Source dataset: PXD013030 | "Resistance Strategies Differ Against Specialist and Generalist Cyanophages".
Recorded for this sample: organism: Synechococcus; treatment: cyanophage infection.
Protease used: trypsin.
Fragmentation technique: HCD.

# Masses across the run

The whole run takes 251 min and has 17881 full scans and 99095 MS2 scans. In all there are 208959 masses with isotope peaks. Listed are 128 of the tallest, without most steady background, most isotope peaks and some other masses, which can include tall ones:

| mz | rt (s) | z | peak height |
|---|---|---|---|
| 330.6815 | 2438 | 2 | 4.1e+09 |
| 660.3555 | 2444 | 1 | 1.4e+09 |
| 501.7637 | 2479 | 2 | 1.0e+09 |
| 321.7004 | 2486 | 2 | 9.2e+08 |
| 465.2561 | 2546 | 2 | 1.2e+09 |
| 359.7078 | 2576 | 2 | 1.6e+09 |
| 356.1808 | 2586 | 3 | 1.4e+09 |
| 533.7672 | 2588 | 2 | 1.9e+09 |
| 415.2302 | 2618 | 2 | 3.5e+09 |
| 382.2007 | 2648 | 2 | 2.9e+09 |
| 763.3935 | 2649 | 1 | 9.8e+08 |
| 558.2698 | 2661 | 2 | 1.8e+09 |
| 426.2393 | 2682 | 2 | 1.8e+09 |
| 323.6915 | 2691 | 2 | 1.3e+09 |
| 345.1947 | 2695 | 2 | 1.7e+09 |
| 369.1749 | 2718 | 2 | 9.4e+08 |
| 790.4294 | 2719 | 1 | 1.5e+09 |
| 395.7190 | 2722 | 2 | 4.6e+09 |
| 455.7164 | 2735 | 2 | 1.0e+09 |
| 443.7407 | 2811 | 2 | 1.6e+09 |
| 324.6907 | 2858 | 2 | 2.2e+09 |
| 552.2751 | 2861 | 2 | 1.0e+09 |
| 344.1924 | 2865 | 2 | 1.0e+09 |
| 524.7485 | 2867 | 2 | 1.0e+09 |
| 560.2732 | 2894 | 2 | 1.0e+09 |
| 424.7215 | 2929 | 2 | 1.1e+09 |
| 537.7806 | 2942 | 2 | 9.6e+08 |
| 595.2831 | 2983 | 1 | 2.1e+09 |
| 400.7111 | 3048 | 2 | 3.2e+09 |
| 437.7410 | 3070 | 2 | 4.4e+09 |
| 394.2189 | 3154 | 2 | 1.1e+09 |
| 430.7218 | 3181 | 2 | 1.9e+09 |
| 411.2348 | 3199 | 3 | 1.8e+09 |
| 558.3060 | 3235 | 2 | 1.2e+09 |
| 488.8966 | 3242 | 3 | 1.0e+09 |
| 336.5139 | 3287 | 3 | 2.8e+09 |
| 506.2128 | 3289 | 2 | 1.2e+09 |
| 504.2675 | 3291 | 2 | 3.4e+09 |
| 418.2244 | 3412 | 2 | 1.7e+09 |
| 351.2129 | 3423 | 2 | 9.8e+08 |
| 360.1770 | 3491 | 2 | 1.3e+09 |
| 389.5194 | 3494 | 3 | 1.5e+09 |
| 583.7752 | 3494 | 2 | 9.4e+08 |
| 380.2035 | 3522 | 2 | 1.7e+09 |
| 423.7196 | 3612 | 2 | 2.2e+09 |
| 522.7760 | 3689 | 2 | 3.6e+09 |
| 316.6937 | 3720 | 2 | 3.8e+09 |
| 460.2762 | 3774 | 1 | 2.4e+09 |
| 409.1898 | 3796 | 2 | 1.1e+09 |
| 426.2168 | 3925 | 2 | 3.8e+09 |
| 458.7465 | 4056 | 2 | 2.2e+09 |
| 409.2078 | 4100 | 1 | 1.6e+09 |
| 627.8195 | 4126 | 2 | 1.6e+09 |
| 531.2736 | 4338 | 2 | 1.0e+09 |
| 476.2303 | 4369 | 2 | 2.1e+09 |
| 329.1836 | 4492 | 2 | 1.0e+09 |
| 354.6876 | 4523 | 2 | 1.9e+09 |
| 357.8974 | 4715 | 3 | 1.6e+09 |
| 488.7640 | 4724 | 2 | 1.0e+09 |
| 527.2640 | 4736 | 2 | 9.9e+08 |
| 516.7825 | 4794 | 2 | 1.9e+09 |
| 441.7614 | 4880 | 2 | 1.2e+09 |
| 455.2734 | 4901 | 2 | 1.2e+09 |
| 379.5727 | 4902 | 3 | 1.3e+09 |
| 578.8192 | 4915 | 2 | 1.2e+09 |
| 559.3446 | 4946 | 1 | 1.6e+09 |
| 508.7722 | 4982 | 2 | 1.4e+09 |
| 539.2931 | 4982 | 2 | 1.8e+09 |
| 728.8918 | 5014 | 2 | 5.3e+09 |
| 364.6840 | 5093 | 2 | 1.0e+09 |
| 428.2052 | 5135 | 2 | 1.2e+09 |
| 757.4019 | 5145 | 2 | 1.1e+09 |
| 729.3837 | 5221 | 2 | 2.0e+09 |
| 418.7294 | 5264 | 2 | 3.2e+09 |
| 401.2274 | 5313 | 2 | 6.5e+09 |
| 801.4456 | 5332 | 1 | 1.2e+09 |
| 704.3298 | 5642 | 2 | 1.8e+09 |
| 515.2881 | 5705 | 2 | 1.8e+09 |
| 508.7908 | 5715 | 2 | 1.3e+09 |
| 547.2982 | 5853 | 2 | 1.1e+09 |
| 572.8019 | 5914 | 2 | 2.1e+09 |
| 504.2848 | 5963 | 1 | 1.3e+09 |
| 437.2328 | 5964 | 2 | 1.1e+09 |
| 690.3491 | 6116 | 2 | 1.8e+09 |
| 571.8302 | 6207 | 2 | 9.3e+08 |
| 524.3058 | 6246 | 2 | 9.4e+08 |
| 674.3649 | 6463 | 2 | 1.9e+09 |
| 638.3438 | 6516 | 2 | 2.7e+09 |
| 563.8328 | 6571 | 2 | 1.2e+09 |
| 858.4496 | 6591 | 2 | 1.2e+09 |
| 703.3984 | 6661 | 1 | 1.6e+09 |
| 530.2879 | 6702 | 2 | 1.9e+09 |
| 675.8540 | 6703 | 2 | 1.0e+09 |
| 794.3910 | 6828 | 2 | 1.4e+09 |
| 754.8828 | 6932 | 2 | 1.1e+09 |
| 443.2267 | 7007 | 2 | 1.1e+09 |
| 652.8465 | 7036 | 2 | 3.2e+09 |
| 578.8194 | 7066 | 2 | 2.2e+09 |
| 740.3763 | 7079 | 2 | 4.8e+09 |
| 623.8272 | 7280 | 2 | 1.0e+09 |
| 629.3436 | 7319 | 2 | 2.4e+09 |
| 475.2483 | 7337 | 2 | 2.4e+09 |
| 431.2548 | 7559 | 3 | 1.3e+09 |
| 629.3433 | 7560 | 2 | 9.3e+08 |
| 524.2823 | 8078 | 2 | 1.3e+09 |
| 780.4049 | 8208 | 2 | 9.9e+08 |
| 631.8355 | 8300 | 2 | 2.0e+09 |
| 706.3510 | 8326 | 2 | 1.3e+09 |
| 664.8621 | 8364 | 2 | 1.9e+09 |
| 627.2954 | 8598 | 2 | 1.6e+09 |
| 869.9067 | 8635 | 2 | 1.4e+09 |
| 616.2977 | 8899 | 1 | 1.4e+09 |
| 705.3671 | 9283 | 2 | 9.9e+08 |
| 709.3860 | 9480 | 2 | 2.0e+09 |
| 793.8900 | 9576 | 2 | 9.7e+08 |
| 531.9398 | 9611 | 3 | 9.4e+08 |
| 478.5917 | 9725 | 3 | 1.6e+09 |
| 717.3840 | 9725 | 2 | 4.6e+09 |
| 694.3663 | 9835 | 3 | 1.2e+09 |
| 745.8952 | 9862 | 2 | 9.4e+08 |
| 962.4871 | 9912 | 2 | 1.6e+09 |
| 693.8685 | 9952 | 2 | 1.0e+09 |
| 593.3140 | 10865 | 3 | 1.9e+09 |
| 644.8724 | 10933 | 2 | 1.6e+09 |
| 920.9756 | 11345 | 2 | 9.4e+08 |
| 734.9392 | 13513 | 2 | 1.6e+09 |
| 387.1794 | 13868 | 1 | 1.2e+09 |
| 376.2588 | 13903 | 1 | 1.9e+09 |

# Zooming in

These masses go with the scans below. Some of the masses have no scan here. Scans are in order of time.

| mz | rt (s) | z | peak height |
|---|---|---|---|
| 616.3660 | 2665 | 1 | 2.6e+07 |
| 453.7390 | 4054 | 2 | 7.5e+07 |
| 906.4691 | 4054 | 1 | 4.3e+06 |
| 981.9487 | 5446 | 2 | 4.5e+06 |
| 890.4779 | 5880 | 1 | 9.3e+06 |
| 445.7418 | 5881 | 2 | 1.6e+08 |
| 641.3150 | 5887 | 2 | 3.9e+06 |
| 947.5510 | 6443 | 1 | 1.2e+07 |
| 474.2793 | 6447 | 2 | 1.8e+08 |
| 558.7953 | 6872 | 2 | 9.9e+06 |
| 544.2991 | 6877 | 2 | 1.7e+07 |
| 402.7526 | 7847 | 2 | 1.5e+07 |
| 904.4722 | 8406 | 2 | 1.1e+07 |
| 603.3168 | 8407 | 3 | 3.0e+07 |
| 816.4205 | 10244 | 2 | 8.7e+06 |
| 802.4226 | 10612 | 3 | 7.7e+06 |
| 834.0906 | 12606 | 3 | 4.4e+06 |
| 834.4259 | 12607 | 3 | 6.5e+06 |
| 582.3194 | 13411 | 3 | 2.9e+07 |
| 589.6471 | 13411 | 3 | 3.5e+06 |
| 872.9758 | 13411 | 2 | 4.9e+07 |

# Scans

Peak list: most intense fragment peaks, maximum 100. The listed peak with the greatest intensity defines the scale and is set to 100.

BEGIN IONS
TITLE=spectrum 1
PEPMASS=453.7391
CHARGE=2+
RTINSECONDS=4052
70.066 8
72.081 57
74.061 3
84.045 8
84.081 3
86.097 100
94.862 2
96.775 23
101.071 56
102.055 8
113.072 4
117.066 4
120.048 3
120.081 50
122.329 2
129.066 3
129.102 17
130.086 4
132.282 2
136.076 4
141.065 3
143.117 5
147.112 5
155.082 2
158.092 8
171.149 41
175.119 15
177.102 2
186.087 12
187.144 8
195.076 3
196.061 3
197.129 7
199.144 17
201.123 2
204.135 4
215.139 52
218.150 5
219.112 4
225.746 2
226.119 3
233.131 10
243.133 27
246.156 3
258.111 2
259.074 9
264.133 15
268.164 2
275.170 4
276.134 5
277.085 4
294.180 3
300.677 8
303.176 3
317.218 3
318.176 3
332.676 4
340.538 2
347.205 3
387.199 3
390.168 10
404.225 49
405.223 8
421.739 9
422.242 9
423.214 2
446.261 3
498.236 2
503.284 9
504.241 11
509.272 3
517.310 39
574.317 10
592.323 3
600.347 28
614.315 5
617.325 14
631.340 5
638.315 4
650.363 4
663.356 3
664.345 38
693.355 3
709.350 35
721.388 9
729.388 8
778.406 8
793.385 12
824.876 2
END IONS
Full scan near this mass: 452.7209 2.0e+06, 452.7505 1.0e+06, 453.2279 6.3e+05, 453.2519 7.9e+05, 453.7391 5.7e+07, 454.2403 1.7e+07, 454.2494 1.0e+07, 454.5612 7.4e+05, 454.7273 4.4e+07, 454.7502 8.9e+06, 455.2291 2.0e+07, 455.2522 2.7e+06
Labelled peaks: 74.061 = T immonium, 84.045 = E-H2O immonium, 86.097 = L/I immonium, 102.055 = E immonium, 158.092 = y1-NH3, 175.119 = y1, 215.139 = a2, 243.133 = b2, 246.156 = y2, 300.677 = y6-CH4SO++, 332.676 = y6++, 347.205 = y3, 387.199 = y4-NH3, 390.168 = b3, 404.225 = y4, 421.739 = prec-CH4SO++, 422.242 = prec-CH4SO++ iso1, 517.310 = y5, 600.347 = y6-CH4SO, 664.345 = y6, 729.388 = y7-CH4SO, 793.385 = y7
Peptide: LEM[+15.9949]LGTAR
Match confidence: 99%

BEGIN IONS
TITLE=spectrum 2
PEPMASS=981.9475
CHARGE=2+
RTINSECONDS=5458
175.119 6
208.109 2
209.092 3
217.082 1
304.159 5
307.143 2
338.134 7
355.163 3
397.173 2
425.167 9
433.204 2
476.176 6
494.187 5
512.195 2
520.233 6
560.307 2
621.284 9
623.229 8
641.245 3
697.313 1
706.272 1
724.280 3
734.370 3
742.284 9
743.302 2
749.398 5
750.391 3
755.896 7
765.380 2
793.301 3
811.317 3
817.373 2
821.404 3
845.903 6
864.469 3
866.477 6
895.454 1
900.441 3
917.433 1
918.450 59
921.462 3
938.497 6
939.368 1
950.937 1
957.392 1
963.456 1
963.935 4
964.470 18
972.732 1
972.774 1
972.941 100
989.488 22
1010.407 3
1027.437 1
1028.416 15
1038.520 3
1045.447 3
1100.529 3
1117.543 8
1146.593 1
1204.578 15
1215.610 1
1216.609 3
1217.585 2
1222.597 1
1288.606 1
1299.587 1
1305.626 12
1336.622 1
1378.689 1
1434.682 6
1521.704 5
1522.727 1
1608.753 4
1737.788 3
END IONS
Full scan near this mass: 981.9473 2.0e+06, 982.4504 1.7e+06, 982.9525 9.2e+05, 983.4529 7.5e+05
Labelled peaks: 175.119 = y1, 208.109 = b2-H2O, 209.092 = b2-NH3, 217.082 = internal ES, 304.159 = y2, 338.134 = b3-NH3, 355.163 = b3, 425.167 = b4-NH3, 433.204 = y3, 512.195 = b5-NH3, 520.233 = y4, 621.284 = y5, 641.245 = b6-NH3, 734.370 = y6, 742.284 = b7-NH3, 821.404 = y7, 900.441 = y8-H2O, 918.450 = y8, 957.392 = b9-NH3, 972.941 = prec-H2O++, 989.488 = y9, 1027.437 = b10-H2O, 1028.416 = b10-NH3, 1045.447 = b10, 1100.529 = y10-NH3, 1117.543 = y10, 1204.578 = y11, 1288.606 = y12-NH3, 1305.626 = y12, 1434.682 = y13, 1521.704 = y14, 1608.753 = y15, 1737.788 = y16
Peptide: QPESSETSQAPSLTSEER
Match confidence: 99%

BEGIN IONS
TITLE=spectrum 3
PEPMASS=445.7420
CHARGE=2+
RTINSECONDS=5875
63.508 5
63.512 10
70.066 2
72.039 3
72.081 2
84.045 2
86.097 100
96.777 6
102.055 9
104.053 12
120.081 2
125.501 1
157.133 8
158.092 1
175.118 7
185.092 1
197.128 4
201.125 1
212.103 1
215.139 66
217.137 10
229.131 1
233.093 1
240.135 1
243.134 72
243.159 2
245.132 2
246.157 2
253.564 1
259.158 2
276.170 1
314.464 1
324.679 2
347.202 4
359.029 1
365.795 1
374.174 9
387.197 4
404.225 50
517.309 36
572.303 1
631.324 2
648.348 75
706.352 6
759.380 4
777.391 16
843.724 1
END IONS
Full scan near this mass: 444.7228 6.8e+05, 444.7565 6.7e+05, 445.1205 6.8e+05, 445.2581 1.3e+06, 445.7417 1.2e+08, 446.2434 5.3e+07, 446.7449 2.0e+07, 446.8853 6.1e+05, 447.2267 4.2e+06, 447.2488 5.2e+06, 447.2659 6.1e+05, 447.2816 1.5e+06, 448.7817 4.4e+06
Compared with scan 1, the neutral mass is about 15.99 Da lighter. Shared peaks include that scan's b2, y1, y2, y3, y4 and y5. Shifted by that mass, divided by the ion's charge: scan 1's b3 to 374.174, y6 to 648.348, y6++ to 324.679, y7 to 777.391.
Labelled peaks: 84.045 = E-H2O immonium, 86.097 = L/I immonium, 102.055 = E immonium, 104.053 = M immonium, 158.092 = y1-NH3, 175.118 = y1, 215.139 = a2, 217.137 = internal ML-CO, 229.131 = y2-NH3, 243.134 = b2, 245.132 = internal ML, 246.157 = y2, 259.158 = y5++, 324.679 = y6++, 347.202 = y3, 374.174 = b3, 387.197 = y4-NH3, 404.225 = y4, 517.309 = y5, 631.324 = y6-NH3, 648.348 = y6, 759.380 = y7-H2O, 777.391 = y7
Peptide: LEMLGTAR
Match confidence: 99%

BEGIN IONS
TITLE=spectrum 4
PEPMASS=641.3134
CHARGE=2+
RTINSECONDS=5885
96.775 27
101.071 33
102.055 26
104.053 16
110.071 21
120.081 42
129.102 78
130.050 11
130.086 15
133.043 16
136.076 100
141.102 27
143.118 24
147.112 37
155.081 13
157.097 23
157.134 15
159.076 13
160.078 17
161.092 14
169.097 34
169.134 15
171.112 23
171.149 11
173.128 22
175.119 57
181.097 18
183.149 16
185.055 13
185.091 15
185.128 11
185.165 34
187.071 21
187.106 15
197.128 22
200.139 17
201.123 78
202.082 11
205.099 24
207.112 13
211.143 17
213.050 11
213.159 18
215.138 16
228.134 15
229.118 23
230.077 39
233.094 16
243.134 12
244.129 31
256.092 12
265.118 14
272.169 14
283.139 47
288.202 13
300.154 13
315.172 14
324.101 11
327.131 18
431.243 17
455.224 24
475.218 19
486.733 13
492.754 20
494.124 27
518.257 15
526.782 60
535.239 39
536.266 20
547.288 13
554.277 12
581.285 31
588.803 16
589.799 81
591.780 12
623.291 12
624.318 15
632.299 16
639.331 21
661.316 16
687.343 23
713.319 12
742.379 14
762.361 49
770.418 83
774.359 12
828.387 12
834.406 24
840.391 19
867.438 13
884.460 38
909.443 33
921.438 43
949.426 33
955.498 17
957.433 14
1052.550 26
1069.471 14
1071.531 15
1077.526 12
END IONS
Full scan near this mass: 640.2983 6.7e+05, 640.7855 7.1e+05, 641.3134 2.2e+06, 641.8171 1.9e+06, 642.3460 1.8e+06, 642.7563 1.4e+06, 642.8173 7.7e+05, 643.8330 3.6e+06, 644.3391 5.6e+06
Labelled peaks: 102.055 = E immonium, 110.071 = H immonium, 120.081 = F immonium, 129.102 = y1-H2O, 130.086 = y1-NH3, 147.112 = y1, 202.082 = a2, 213.050 = b2-NH3, 230.077 = b2, 327.131 = b3, 431.243 = y3, 526.782 = y9++, 770.418 = y6, 867.438 = y7-NH3, 884.460 = y7, 955.498 = y8, 1052.550 = y9
Peptide: DNPANPEIHFK
Match confidence: 99%

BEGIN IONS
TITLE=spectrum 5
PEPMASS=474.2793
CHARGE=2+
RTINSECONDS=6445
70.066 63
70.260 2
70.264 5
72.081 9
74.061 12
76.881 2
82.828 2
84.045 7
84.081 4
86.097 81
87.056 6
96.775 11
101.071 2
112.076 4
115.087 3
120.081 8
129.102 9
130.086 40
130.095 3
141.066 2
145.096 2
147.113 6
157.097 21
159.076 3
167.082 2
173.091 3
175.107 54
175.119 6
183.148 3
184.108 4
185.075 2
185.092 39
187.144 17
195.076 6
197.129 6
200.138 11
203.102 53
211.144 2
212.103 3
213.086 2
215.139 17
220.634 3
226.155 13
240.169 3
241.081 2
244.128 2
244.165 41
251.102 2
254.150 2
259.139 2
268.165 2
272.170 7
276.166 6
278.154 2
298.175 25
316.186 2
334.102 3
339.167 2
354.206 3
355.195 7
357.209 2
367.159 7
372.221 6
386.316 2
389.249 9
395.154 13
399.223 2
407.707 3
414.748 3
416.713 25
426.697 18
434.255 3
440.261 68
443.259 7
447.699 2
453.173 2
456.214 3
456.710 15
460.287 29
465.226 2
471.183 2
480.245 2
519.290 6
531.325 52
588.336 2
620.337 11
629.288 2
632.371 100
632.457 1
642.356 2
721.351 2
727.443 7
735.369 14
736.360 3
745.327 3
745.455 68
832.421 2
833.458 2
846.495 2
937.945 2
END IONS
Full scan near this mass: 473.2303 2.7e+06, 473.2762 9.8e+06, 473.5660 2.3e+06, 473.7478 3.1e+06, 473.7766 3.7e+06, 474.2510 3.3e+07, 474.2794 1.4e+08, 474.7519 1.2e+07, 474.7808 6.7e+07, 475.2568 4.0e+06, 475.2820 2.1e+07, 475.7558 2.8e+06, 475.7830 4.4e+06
Labelled peaks: 74.061 = a1, 86.097 = L/I immonium, 145.096 = internal TA-CO, 173.091 = internal TA, 175.107 = a2, 175.119 = y1, 185.092 = b2-H2O, 187.144 = internal TL-CO, 197.129 = internal TL-H2O, 203.102 = b2, 215.139 = internal TL, 244.128 = internal TAA, 259.139 = y2-NH3, 276.166 = y2, 298.175 = b3-H2O, 316.186 = b3, 372.221 = y3-NH3, 389.249 = y3, 399.223 = b4-H2O, 414.748 = y8-H2O++, 443.259 = y4-NH3, 460.287 = y4, 531.325 = y5, 632.371 = y6, 727.443 = y7-H2O, 745.455 = y7, 846.495 = y8
Peptide: TTLTAALTR
Match confidence: 99%

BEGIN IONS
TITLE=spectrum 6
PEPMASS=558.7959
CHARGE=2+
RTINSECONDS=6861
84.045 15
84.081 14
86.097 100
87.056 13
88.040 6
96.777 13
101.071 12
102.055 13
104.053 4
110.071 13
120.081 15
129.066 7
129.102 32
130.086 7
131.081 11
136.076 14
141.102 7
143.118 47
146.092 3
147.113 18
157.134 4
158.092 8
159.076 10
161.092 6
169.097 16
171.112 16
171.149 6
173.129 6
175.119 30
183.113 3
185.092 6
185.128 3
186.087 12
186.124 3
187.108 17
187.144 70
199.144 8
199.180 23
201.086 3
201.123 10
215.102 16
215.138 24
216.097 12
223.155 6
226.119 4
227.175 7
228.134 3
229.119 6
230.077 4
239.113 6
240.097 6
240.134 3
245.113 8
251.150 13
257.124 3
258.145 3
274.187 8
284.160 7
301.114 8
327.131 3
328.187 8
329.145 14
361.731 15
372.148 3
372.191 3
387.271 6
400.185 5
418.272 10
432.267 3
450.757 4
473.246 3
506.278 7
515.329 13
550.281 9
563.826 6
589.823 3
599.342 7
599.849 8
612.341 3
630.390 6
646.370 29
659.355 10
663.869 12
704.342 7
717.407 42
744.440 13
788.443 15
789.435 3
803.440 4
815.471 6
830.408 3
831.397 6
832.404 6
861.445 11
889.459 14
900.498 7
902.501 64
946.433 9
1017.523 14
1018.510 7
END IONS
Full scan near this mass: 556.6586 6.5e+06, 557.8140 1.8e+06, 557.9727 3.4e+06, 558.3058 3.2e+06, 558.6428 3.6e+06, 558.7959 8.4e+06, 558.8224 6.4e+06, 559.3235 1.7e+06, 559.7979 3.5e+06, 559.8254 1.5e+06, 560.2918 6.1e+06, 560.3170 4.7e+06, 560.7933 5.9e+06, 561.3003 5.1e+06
Labelled peaks: 84.045 = Q-NH3 immonium, 86.097 = L/I immonium, 87.056 = N immonium, 88.040 = D immonium, 101.071 = Q immonium, 104.053 = M immonium, 158.092 = y1-NH3, 175.119 = y1, 187.108 = a2, 215.102 = b2, 257.124 = internal NAA, 274.187 = y2, 301.114 = internal DNA, 329.145 = b3, 372.191 = a4, 387.271 = y3, 400.185 = b4, 515.329 = y4, 550.281 = prec-NH3++, 646.370 = y5, 717.407 = y6, 788.443 = y7, 1017.523 = y9
Peptide: VDNAAMQLVR
Match confidence: 99%

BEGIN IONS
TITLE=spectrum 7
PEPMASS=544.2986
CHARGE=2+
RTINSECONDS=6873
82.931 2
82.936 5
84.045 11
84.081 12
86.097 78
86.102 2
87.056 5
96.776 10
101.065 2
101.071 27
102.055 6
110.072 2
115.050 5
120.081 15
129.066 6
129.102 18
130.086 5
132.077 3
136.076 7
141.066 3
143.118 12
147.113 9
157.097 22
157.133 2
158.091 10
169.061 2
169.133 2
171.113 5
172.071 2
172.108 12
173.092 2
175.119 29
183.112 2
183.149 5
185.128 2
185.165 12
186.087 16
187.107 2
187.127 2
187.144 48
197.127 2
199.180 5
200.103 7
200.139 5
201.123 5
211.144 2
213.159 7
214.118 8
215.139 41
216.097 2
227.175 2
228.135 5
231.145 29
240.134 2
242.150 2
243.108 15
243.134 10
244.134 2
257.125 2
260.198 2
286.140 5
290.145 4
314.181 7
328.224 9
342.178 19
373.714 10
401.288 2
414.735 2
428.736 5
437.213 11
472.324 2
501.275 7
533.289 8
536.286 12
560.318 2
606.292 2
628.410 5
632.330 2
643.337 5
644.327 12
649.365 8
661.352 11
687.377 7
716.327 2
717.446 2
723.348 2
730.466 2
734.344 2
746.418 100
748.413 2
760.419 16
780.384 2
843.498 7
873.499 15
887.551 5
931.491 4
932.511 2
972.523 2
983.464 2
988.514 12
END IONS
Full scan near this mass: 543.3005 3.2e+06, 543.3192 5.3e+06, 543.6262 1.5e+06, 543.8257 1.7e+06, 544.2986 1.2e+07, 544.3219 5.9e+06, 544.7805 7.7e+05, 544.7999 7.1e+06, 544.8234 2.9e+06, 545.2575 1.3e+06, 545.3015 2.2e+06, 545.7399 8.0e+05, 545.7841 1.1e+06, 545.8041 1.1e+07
Labelled peaks: 84.045 = Q-NH3 immonium, 86.097 = L/I immonium, 87.056 = internal GG-CO, 101.071 = Q immonium, 115.050 = internal GG, 120.081 = F immonium, 129.102 = a2, 157.097 = b2, 158.091 = y1-NH3, 175.119 = y1, 183.149 = internal PI-CO, 185.165 = internal IV-CO, 186.087 = internal GQ, 211.144 = internal PI, 213.159 = internal IV, 214.118 = b3, 243.108 = internal GGQ, 290.145 = y2, 314.181 = a4, 342.178 = b4, 373.714 = y6++, 428.736 = y7-H2O++, 437.213 = y3, 536.286 = y4, 632.330 = y5-NH3, 649.365 = y5, 746.418 = y6, 931.491 = y8, 988.514 = y9
Peptide: VGGQPIVFDR
Match confidence: 99%

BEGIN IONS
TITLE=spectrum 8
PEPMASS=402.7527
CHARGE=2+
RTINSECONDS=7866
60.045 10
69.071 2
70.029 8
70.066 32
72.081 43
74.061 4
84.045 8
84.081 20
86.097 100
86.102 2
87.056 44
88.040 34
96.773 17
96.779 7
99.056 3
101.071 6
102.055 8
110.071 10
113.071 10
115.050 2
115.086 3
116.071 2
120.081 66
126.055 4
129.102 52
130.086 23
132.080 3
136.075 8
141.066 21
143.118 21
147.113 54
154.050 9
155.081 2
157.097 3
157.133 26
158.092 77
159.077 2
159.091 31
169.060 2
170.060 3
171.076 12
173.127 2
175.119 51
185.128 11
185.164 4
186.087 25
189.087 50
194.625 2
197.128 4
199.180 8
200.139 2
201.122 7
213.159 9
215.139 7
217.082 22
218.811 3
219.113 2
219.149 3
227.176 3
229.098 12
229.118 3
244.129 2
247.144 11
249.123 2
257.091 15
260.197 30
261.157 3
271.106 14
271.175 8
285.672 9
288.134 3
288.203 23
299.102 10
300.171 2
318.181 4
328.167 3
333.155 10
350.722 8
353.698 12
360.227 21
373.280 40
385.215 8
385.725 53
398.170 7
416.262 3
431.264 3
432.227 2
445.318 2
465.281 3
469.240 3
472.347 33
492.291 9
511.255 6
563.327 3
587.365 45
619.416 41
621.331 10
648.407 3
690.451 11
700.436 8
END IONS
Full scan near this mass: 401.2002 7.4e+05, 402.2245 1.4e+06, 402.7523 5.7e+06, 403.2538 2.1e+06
Labelled peaks: 72.081 = V immonium, 84.081 = K-NH3 immonium, 86.097 = L/I immonium, 87.056 = a1, 120.081 = F immonium, 129.102 = y1-H2O, 130.086 = y1-NH3, 147.113 = y1, 158.092 = a2, 169.060 = b2-NH3, 186.087 = b2, 260.197 = y2, 318.181 = internal AFV, 333.155 = b3, 360.227 = internal FVL, 373.280 = y3, 431.264 = internal AFVL, 432.227 = b4, 472.347 = y4, 619.416 = y5, 690.451 = y6
Peptide: NAFVLIK
Match confidence: 99%

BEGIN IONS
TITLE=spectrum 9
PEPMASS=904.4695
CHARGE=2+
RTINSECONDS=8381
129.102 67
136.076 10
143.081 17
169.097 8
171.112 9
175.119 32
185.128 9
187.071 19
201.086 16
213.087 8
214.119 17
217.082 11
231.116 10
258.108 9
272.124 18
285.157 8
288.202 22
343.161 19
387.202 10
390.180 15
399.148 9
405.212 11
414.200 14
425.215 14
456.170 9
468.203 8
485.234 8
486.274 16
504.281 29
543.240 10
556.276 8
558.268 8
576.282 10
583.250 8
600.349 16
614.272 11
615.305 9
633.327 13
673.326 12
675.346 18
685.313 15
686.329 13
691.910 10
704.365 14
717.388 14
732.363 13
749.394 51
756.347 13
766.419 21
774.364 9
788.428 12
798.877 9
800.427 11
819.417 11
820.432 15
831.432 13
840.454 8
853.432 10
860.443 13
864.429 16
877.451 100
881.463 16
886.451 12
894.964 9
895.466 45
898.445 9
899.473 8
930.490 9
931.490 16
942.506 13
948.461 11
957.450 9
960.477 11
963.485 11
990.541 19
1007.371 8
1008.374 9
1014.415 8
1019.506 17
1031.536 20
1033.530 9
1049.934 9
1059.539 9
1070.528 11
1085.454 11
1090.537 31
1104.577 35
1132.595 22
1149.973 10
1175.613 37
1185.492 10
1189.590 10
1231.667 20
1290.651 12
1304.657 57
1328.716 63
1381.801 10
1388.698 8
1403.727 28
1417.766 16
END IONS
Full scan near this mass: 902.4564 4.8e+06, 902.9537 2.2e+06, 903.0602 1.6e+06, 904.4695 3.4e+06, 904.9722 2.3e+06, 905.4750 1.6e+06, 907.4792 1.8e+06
Labelled peaks: 136.076 = Y immonium, 175.119 = y1, 285.157 = internal NIG, 387.202 = b3-H2O, 405.212 = b3, 414.200 = internal VEAN, 425.215 = y3, 486.274 = b4-H2O, 504.281 = b4, 615.305 = b5-H2O, 633.327 = b5, 704.365 = b6, 732.363 = y6-NH3, 749.394 = y6, 766.419 = y14++, 820.432 = y7, 831.432 = y15-NH3++, 877.451 = y8, 895.466 = prec-H2O++, 931.490 = b8, 990.541 = y9, 1059.539 = b10, 1104.577 = y10, 1175.613 = y11, 1304.657 = y12, 1403.727 = y13
Peptide: EFKVEANIGAPQVSYR
Match confidence: 99%

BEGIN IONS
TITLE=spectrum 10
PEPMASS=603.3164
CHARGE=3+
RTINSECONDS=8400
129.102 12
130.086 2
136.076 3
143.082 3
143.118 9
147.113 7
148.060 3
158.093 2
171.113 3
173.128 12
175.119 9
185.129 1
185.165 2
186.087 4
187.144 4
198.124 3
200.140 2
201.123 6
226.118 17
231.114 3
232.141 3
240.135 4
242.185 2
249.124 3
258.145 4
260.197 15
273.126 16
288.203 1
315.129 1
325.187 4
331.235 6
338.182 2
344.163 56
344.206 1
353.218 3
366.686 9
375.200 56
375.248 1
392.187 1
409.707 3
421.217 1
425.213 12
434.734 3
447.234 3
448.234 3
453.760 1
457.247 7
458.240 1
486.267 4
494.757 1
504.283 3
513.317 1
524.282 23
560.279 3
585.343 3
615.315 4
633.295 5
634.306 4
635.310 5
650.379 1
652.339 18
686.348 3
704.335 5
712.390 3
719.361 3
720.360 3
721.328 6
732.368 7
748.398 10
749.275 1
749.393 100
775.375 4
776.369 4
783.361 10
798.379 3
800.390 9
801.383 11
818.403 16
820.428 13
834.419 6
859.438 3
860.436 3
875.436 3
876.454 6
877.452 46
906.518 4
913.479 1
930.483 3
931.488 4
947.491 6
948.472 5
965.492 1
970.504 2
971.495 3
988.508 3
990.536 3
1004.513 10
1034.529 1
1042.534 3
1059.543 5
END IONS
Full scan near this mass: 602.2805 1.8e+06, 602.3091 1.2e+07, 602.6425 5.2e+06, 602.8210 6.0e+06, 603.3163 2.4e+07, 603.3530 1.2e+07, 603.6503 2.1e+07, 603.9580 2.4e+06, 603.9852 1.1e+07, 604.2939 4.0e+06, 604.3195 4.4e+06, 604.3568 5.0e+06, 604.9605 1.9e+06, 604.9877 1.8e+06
The same neutral mass as scan 9, at another charge and at about the same time. The peaks in common include that scan's b8, b10, y1, y3, y6, y7, y8 and y9.
Labelled peaks: 136.076 = Y immonium, 143.118 = internal IG-CO, 158.093 = y1-NH3, 171.113 = internal IG, 175.119 = y1, 186.087 = internal AN, 198.124 = internal PQ-CO, 226.118 = internal PQ, 249.124 = a2, 315.129 = internal EAN, 325.187 = internal PQV, 338.182 = y2, 366.686 = y6-NH3++, 375.200 = y6++, 409.707 = b7++, 425.213 = y3, 457.247 = b8-H2O++, 486.267 = b4-H2O, 494.757 = b9++, 504.283 = b4, 524.282 = y4, 615.315 = b5-H2O, 635.310 = y5-NH3, 652.339 = y5, 686.348 = b6-H2O, 732.368 = y6-NH3, 749.393 = y6, 800.390 = b7-H2O, 801.383 = b7-NH3, 818.403 = b7, 820.428 = y7, 859.438 = y8-H2O, 877.452 = y8, 913.479 = b8-H2O, 931.488 = b8, 970.504 = b9-H2O, 988.508 = b9, 990.536 = y9, 1059.543 = b10
Peptide: EFKVEANIGAPQVSYR
Match confidence: 98%

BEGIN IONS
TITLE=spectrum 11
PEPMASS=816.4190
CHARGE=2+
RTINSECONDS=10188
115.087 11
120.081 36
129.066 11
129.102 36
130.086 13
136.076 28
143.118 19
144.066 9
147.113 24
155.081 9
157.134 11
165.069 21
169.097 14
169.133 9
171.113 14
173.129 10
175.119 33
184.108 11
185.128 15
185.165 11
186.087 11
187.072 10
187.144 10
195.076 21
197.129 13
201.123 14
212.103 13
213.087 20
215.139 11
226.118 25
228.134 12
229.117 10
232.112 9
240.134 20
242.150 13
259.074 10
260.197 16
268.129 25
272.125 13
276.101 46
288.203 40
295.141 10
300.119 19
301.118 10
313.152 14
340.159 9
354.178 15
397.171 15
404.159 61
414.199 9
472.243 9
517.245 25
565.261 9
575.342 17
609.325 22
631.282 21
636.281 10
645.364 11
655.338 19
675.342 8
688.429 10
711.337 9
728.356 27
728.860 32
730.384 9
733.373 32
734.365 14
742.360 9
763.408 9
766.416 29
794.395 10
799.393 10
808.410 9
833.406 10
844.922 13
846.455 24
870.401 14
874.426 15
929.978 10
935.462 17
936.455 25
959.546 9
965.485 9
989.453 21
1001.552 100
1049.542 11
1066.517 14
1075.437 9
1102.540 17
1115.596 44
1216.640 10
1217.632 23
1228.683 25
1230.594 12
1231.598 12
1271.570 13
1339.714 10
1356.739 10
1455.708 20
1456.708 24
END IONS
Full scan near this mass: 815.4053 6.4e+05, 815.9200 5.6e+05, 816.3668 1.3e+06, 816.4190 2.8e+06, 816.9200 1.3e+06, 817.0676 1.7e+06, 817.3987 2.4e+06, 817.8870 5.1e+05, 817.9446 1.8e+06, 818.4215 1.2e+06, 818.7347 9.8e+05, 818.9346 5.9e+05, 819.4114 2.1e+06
Labelled peaks: 129.102 = y1-H2O, 130.086 = y1-NH3, 147.113 = y1, 212.103 = b2-CH4SO, 259.074 = b2-NH3, 260.197 = y2, 276.101 = b2, 404.159 = b3, 517.245 = b4, 575.342 = y5, 631.282 = b5, 688.429 = y6, 1001.552 = y9, 1115.596 = y10, 1228.683 = y11, 1339.714 = y12-NH3, 1356.739 = y12
Peptide: M[+15.9949]QQLNPSEISDIIK
Match confidence: 99%

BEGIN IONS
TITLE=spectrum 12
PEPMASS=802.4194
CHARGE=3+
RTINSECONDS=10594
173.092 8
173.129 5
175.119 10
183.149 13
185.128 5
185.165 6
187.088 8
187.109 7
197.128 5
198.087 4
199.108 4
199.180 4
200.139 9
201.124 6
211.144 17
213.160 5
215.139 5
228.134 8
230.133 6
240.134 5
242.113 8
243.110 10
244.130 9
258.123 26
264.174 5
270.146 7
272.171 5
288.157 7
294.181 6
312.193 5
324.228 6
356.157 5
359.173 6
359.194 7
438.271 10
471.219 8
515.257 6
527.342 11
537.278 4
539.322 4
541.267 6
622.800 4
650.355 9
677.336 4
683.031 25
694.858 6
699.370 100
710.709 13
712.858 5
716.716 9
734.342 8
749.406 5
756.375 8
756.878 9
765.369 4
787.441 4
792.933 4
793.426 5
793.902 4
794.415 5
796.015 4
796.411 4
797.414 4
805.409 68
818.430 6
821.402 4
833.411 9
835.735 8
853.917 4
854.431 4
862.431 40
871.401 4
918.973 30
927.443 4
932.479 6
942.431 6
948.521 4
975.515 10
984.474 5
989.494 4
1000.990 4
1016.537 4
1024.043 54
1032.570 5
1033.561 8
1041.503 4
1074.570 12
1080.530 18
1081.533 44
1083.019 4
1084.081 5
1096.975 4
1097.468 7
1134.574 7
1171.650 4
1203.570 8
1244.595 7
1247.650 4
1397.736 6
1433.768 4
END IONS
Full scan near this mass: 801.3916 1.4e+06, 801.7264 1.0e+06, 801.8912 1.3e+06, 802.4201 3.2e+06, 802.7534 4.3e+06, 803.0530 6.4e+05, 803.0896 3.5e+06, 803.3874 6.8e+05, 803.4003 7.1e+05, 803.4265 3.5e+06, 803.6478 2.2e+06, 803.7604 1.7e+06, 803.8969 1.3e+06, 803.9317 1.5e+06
Labelled peaks: 175.119 = y1, 183.149 = internal PL-CO, 185.128 = internal AI, 197.128 = internal PV, 199.108 = internal TP, 200.139 = internal LN-CO, 211.144 = internal PL, 228.134 = internal LN, 258.123 = b2, 264.174 = y4++, 294.181 = internal TPL-H2O, 312.193 = internal TPL, 324.228 = internal PLL, 359.173 = b3, 438.271 = internal PLLN, 527.342 = y4, 650.355 = internal PLLNPD, 683.031 = y19+++, 699.370 = y13++, 716.716 = y20+++, 756.878 = y14++, 796.411 = prec-H2O+++, 805.409 = y15++, 853.917 = y16-NH3++, 862.431 = y16++, 918.973 = y17++, 975.515 = y18++, 1024.043 = y19++, 1074.570 = y20++, 1397.736 = y13
Peptide: AWTPLLNPDPSQGAMAIDRPVR
Match confidence: 90%

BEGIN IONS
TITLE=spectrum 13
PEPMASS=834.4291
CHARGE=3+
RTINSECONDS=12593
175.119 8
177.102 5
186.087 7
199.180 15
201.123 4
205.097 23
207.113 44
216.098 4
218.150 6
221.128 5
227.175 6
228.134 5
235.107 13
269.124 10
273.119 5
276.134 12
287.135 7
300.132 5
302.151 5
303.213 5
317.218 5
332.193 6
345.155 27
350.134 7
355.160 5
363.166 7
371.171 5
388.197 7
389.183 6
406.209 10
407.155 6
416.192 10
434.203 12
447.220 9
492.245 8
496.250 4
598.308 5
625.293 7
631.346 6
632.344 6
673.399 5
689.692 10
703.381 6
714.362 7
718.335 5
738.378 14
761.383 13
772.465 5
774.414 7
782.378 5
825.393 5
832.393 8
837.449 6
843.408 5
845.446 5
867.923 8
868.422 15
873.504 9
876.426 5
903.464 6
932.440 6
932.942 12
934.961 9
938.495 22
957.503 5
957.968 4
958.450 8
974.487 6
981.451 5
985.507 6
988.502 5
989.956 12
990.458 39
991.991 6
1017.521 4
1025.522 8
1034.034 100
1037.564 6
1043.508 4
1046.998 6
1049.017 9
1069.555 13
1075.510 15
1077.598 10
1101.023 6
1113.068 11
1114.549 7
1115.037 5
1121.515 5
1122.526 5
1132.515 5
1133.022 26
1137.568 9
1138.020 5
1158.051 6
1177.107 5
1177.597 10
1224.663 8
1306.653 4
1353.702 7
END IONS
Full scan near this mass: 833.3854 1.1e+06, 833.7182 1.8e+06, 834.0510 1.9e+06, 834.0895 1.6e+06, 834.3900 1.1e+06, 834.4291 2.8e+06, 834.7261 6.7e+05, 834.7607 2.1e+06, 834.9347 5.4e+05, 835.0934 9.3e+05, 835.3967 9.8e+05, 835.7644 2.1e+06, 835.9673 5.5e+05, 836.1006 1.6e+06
Labelled peaks: 177.102 = a2, 201.123 = y2-NH3, 205.097 = b2, 216.098 = internal GAS, 218.150 = y2, 276.134 = b3, 287.135 = internal GASA, 317.218 = y3, 345.155 = b4-H2O, 363.166 = b4, 406.209 = a5, 416.192 = b5-H2O, 434.203 = b5, 873.504 = y8, 985.507 = y18++, 1025.522 = y19-NH3++, 1034.034 = y19++, 1069.555 = y20++, 1077.598 = y10, 1113.068 = y21++, 1177.107 = y23++, 1224.663 = y11, 1353.702 = y12
Peptide: FGASAPGGTC[+57.0215]LKEFGFTVENLVAK picked at isotope +1
Match confidence: 90%

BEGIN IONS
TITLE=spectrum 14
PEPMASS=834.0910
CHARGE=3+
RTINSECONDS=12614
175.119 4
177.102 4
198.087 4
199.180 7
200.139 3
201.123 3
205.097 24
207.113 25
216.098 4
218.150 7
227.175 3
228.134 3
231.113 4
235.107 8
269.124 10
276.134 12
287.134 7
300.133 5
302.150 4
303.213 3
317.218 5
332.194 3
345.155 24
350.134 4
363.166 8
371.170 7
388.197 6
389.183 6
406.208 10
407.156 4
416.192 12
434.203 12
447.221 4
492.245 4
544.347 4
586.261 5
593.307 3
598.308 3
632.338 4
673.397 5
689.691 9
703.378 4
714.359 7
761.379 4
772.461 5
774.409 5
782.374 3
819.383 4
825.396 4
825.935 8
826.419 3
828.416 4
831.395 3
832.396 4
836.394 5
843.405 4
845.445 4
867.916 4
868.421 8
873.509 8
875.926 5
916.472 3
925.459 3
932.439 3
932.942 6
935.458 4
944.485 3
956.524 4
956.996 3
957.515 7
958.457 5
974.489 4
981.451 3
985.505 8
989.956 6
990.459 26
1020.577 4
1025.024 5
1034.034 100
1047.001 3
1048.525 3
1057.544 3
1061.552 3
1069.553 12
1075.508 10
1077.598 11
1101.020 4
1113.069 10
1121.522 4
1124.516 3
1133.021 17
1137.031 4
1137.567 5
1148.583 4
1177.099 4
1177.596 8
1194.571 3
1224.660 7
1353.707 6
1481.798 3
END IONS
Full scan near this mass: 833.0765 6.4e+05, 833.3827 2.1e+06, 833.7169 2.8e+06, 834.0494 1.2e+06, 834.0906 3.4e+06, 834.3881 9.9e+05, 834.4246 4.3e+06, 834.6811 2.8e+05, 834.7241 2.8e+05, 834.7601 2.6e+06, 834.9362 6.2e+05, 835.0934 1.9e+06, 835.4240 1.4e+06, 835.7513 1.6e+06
Labelled peaks: 177.102 = a2, 198.087 = internal GAS-H2O, 200.139 = y2-H2O, 201.123 = y2-NH3, 205.097 = b2, 216.098 = internal GAS, 218.150 = y2, 228.134 = internal NL, 276.134 = b3, 287.134 = internal GASA, 317.218 = y3, 345.155 = b4-H2O, 363.166 = b4, 406.208 = a5, 416.192 = b5-H2O, 434.203 = b5, 544.347 = y5, 673.397 = y6, 772.461 = y7, 828.416 = prec-NH3+++, 873.509 = y8, 956.996 = y17++, 985.505 = y18++, 1020.577 = y9, 1025.024 = y19-H2O++, 1034.034 = y19++, 1069.553 = y20++, 1077.598 = y10, 1113.069 = y21++, 1148.583 = y22++, 1177.099 = y23++, 1177.596 = b23++, 1224.660 = y11, 1353.707 = y12, 1481.798 = y13
Peptide: FGASAPGGTC[+57.0215]LKEFGFTVENLVAK
Match confidence: 99%

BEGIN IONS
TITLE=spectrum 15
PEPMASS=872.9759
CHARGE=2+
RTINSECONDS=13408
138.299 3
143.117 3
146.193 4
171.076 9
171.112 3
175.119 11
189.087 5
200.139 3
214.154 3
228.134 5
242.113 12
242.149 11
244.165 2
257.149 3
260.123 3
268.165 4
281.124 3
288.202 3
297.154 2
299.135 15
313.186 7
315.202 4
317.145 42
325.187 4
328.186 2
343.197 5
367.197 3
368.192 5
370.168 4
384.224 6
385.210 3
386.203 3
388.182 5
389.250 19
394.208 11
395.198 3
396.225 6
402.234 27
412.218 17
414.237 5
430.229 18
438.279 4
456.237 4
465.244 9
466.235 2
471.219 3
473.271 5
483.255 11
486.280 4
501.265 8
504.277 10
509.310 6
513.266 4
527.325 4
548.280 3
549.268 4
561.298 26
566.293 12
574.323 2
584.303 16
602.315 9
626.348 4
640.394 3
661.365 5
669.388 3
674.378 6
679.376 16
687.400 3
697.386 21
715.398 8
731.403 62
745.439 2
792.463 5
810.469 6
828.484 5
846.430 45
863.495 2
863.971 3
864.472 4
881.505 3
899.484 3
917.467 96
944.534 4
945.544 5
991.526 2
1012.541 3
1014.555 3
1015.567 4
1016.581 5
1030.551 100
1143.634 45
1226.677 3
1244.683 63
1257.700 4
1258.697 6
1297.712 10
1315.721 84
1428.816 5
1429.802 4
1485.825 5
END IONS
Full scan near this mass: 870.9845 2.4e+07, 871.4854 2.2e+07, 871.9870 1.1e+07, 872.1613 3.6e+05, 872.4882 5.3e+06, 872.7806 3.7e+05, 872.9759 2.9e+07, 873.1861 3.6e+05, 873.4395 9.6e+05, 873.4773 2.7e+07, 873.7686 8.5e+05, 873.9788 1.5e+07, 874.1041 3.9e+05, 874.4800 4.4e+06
Labelled peaks: 143.117 = internal GI-CO, 171.076 = b2-H2O, 171.112 = internal GI, 175.119 = y1, 189.087 = b2, 228.134 = internal GLG, 242.113 = b3-H2O, 242.149 = internal AGI, 260.123 = b3, 288.202 = y2, 299.135 = b4-H2O, 313.186 = internal AGIA, 317.145 = b4, 343.197 = internal TAGI, 389.250 = y3, 402.234 = a5, 412.218 = b5-H2O, 430.229 = b5, 473.271 = a6, 483.255 = b6-H2O, 501.265 = b6, 504.277 = y4, 561.298 = y5, 584.303 = b7-H2O, 602.315 = b7, 674.378 = y6, 687.400 = a8, 697.386 = b8-H2O, 715.398 = b8, 731.403 = y7, 810.469 = b9-H2O, 828.484 = b9, 846.430 = y8, 863.971 = prec-H2O++, 864.472 = prec-H2O++ iso1, 881.505 = b10-H2O, 917.467 = y9, 1012.541 = y10-H2O, 1030.551 = y10, 1143.634 = y11, 1226.677 = y12-H2O, 1244.683 = y12, 1297.712 = y13-H2O, 1315.721 = y13, 1428.816 = y14, 1485.825 = y15
Peptide: STAGIATLLADGLGDTIR
Match confidence: 98%

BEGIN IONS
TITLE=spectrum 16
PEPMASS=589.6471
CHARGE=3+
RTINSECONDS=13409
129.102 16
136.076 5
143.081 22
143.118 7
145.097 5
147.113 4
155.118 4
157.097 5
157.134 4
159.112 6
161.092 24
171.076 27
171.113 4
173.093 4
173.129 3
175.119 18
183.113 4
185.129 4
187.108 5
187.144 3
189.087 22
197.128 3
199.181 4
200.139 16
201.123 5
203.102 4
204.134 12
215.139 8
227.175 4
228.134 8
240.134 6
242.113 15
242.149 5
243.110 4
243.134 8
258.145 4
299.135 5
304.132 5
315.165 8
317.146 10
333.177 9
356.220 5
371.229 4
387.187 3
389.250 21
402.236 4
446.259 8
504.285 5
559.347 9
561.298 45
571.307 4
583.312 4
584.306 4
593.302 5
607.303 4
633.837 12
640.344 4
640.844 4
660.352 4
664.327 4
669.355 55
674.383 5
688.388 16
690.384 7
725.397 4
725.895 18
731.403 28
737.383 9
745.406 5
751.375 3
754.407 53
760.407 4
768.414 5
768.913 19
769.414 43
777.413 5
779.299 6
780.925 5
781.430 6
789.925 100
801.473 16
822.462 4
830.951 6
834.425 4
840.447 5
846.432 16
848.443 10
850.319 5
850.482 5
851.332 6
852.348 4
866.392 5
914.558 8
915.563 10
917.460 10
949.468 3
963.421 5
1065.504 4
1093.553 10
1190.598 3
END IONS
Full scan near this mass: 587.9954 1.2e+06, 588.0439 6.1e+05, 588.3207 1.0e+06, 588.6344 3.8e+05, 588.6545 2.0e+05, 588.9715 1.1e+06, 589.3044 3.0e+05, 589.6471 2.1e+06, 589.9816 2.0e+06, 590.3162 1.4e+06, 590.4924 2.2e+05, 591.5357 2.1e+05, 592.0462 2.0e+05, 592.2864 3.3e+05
Labelled peaks: none
Peptide: no confident match

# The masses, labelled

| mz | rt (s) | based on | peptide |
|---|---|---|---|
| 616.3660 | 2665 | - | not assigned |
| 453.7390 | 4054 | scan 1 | LEM[+15.9949]LGTAR |
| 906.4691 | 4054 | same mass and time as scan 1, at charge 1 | LEM[+15.9949]LGTAR |
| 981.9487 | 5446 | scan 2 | QPESSETSQAPSLTSEER |
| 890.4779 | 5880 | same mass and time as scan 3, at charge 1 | LEMLGTAR |
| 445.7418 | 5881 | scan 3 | LEMLGTAR |
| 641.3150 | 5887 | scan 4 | DNPANPEIHFK |
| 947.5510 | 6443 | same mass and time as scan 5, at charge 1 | TTLTAALTR |
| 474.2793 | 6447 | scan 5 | TTLTAALTR |
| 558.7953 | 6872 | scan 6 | VDNAAMQLVR |
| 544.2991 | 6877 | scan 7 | VGGQPIVFDR |
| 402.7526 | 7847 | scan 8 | NAFVLIK |
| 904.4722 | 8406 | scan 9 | EFKVEANIGAPQVSYR |
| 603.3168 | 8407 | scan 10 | EFKVEANIGAPQVSYR |
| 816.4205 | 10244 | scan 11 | M[+15.9949]QQLNPSEISDIIK |
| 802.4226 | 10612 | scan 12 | AWTPLLNPDPSQGAMAIDRPVR |
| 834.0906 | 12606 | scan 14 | FGASAPGGTC[+57.0215]LKEFGFTVENLVAK |
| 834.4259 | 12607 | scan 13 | FGASAPGGTC[+57.0215]LKEFGFTVENLVAK picked at isotope +1 |
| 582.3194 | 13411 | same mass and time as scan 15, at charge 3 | STAGIATLLADGLGDTIR |
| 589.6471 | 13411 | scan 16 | not assigned |
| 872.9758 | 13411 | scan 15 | STAGIATLLADGLGDTIR |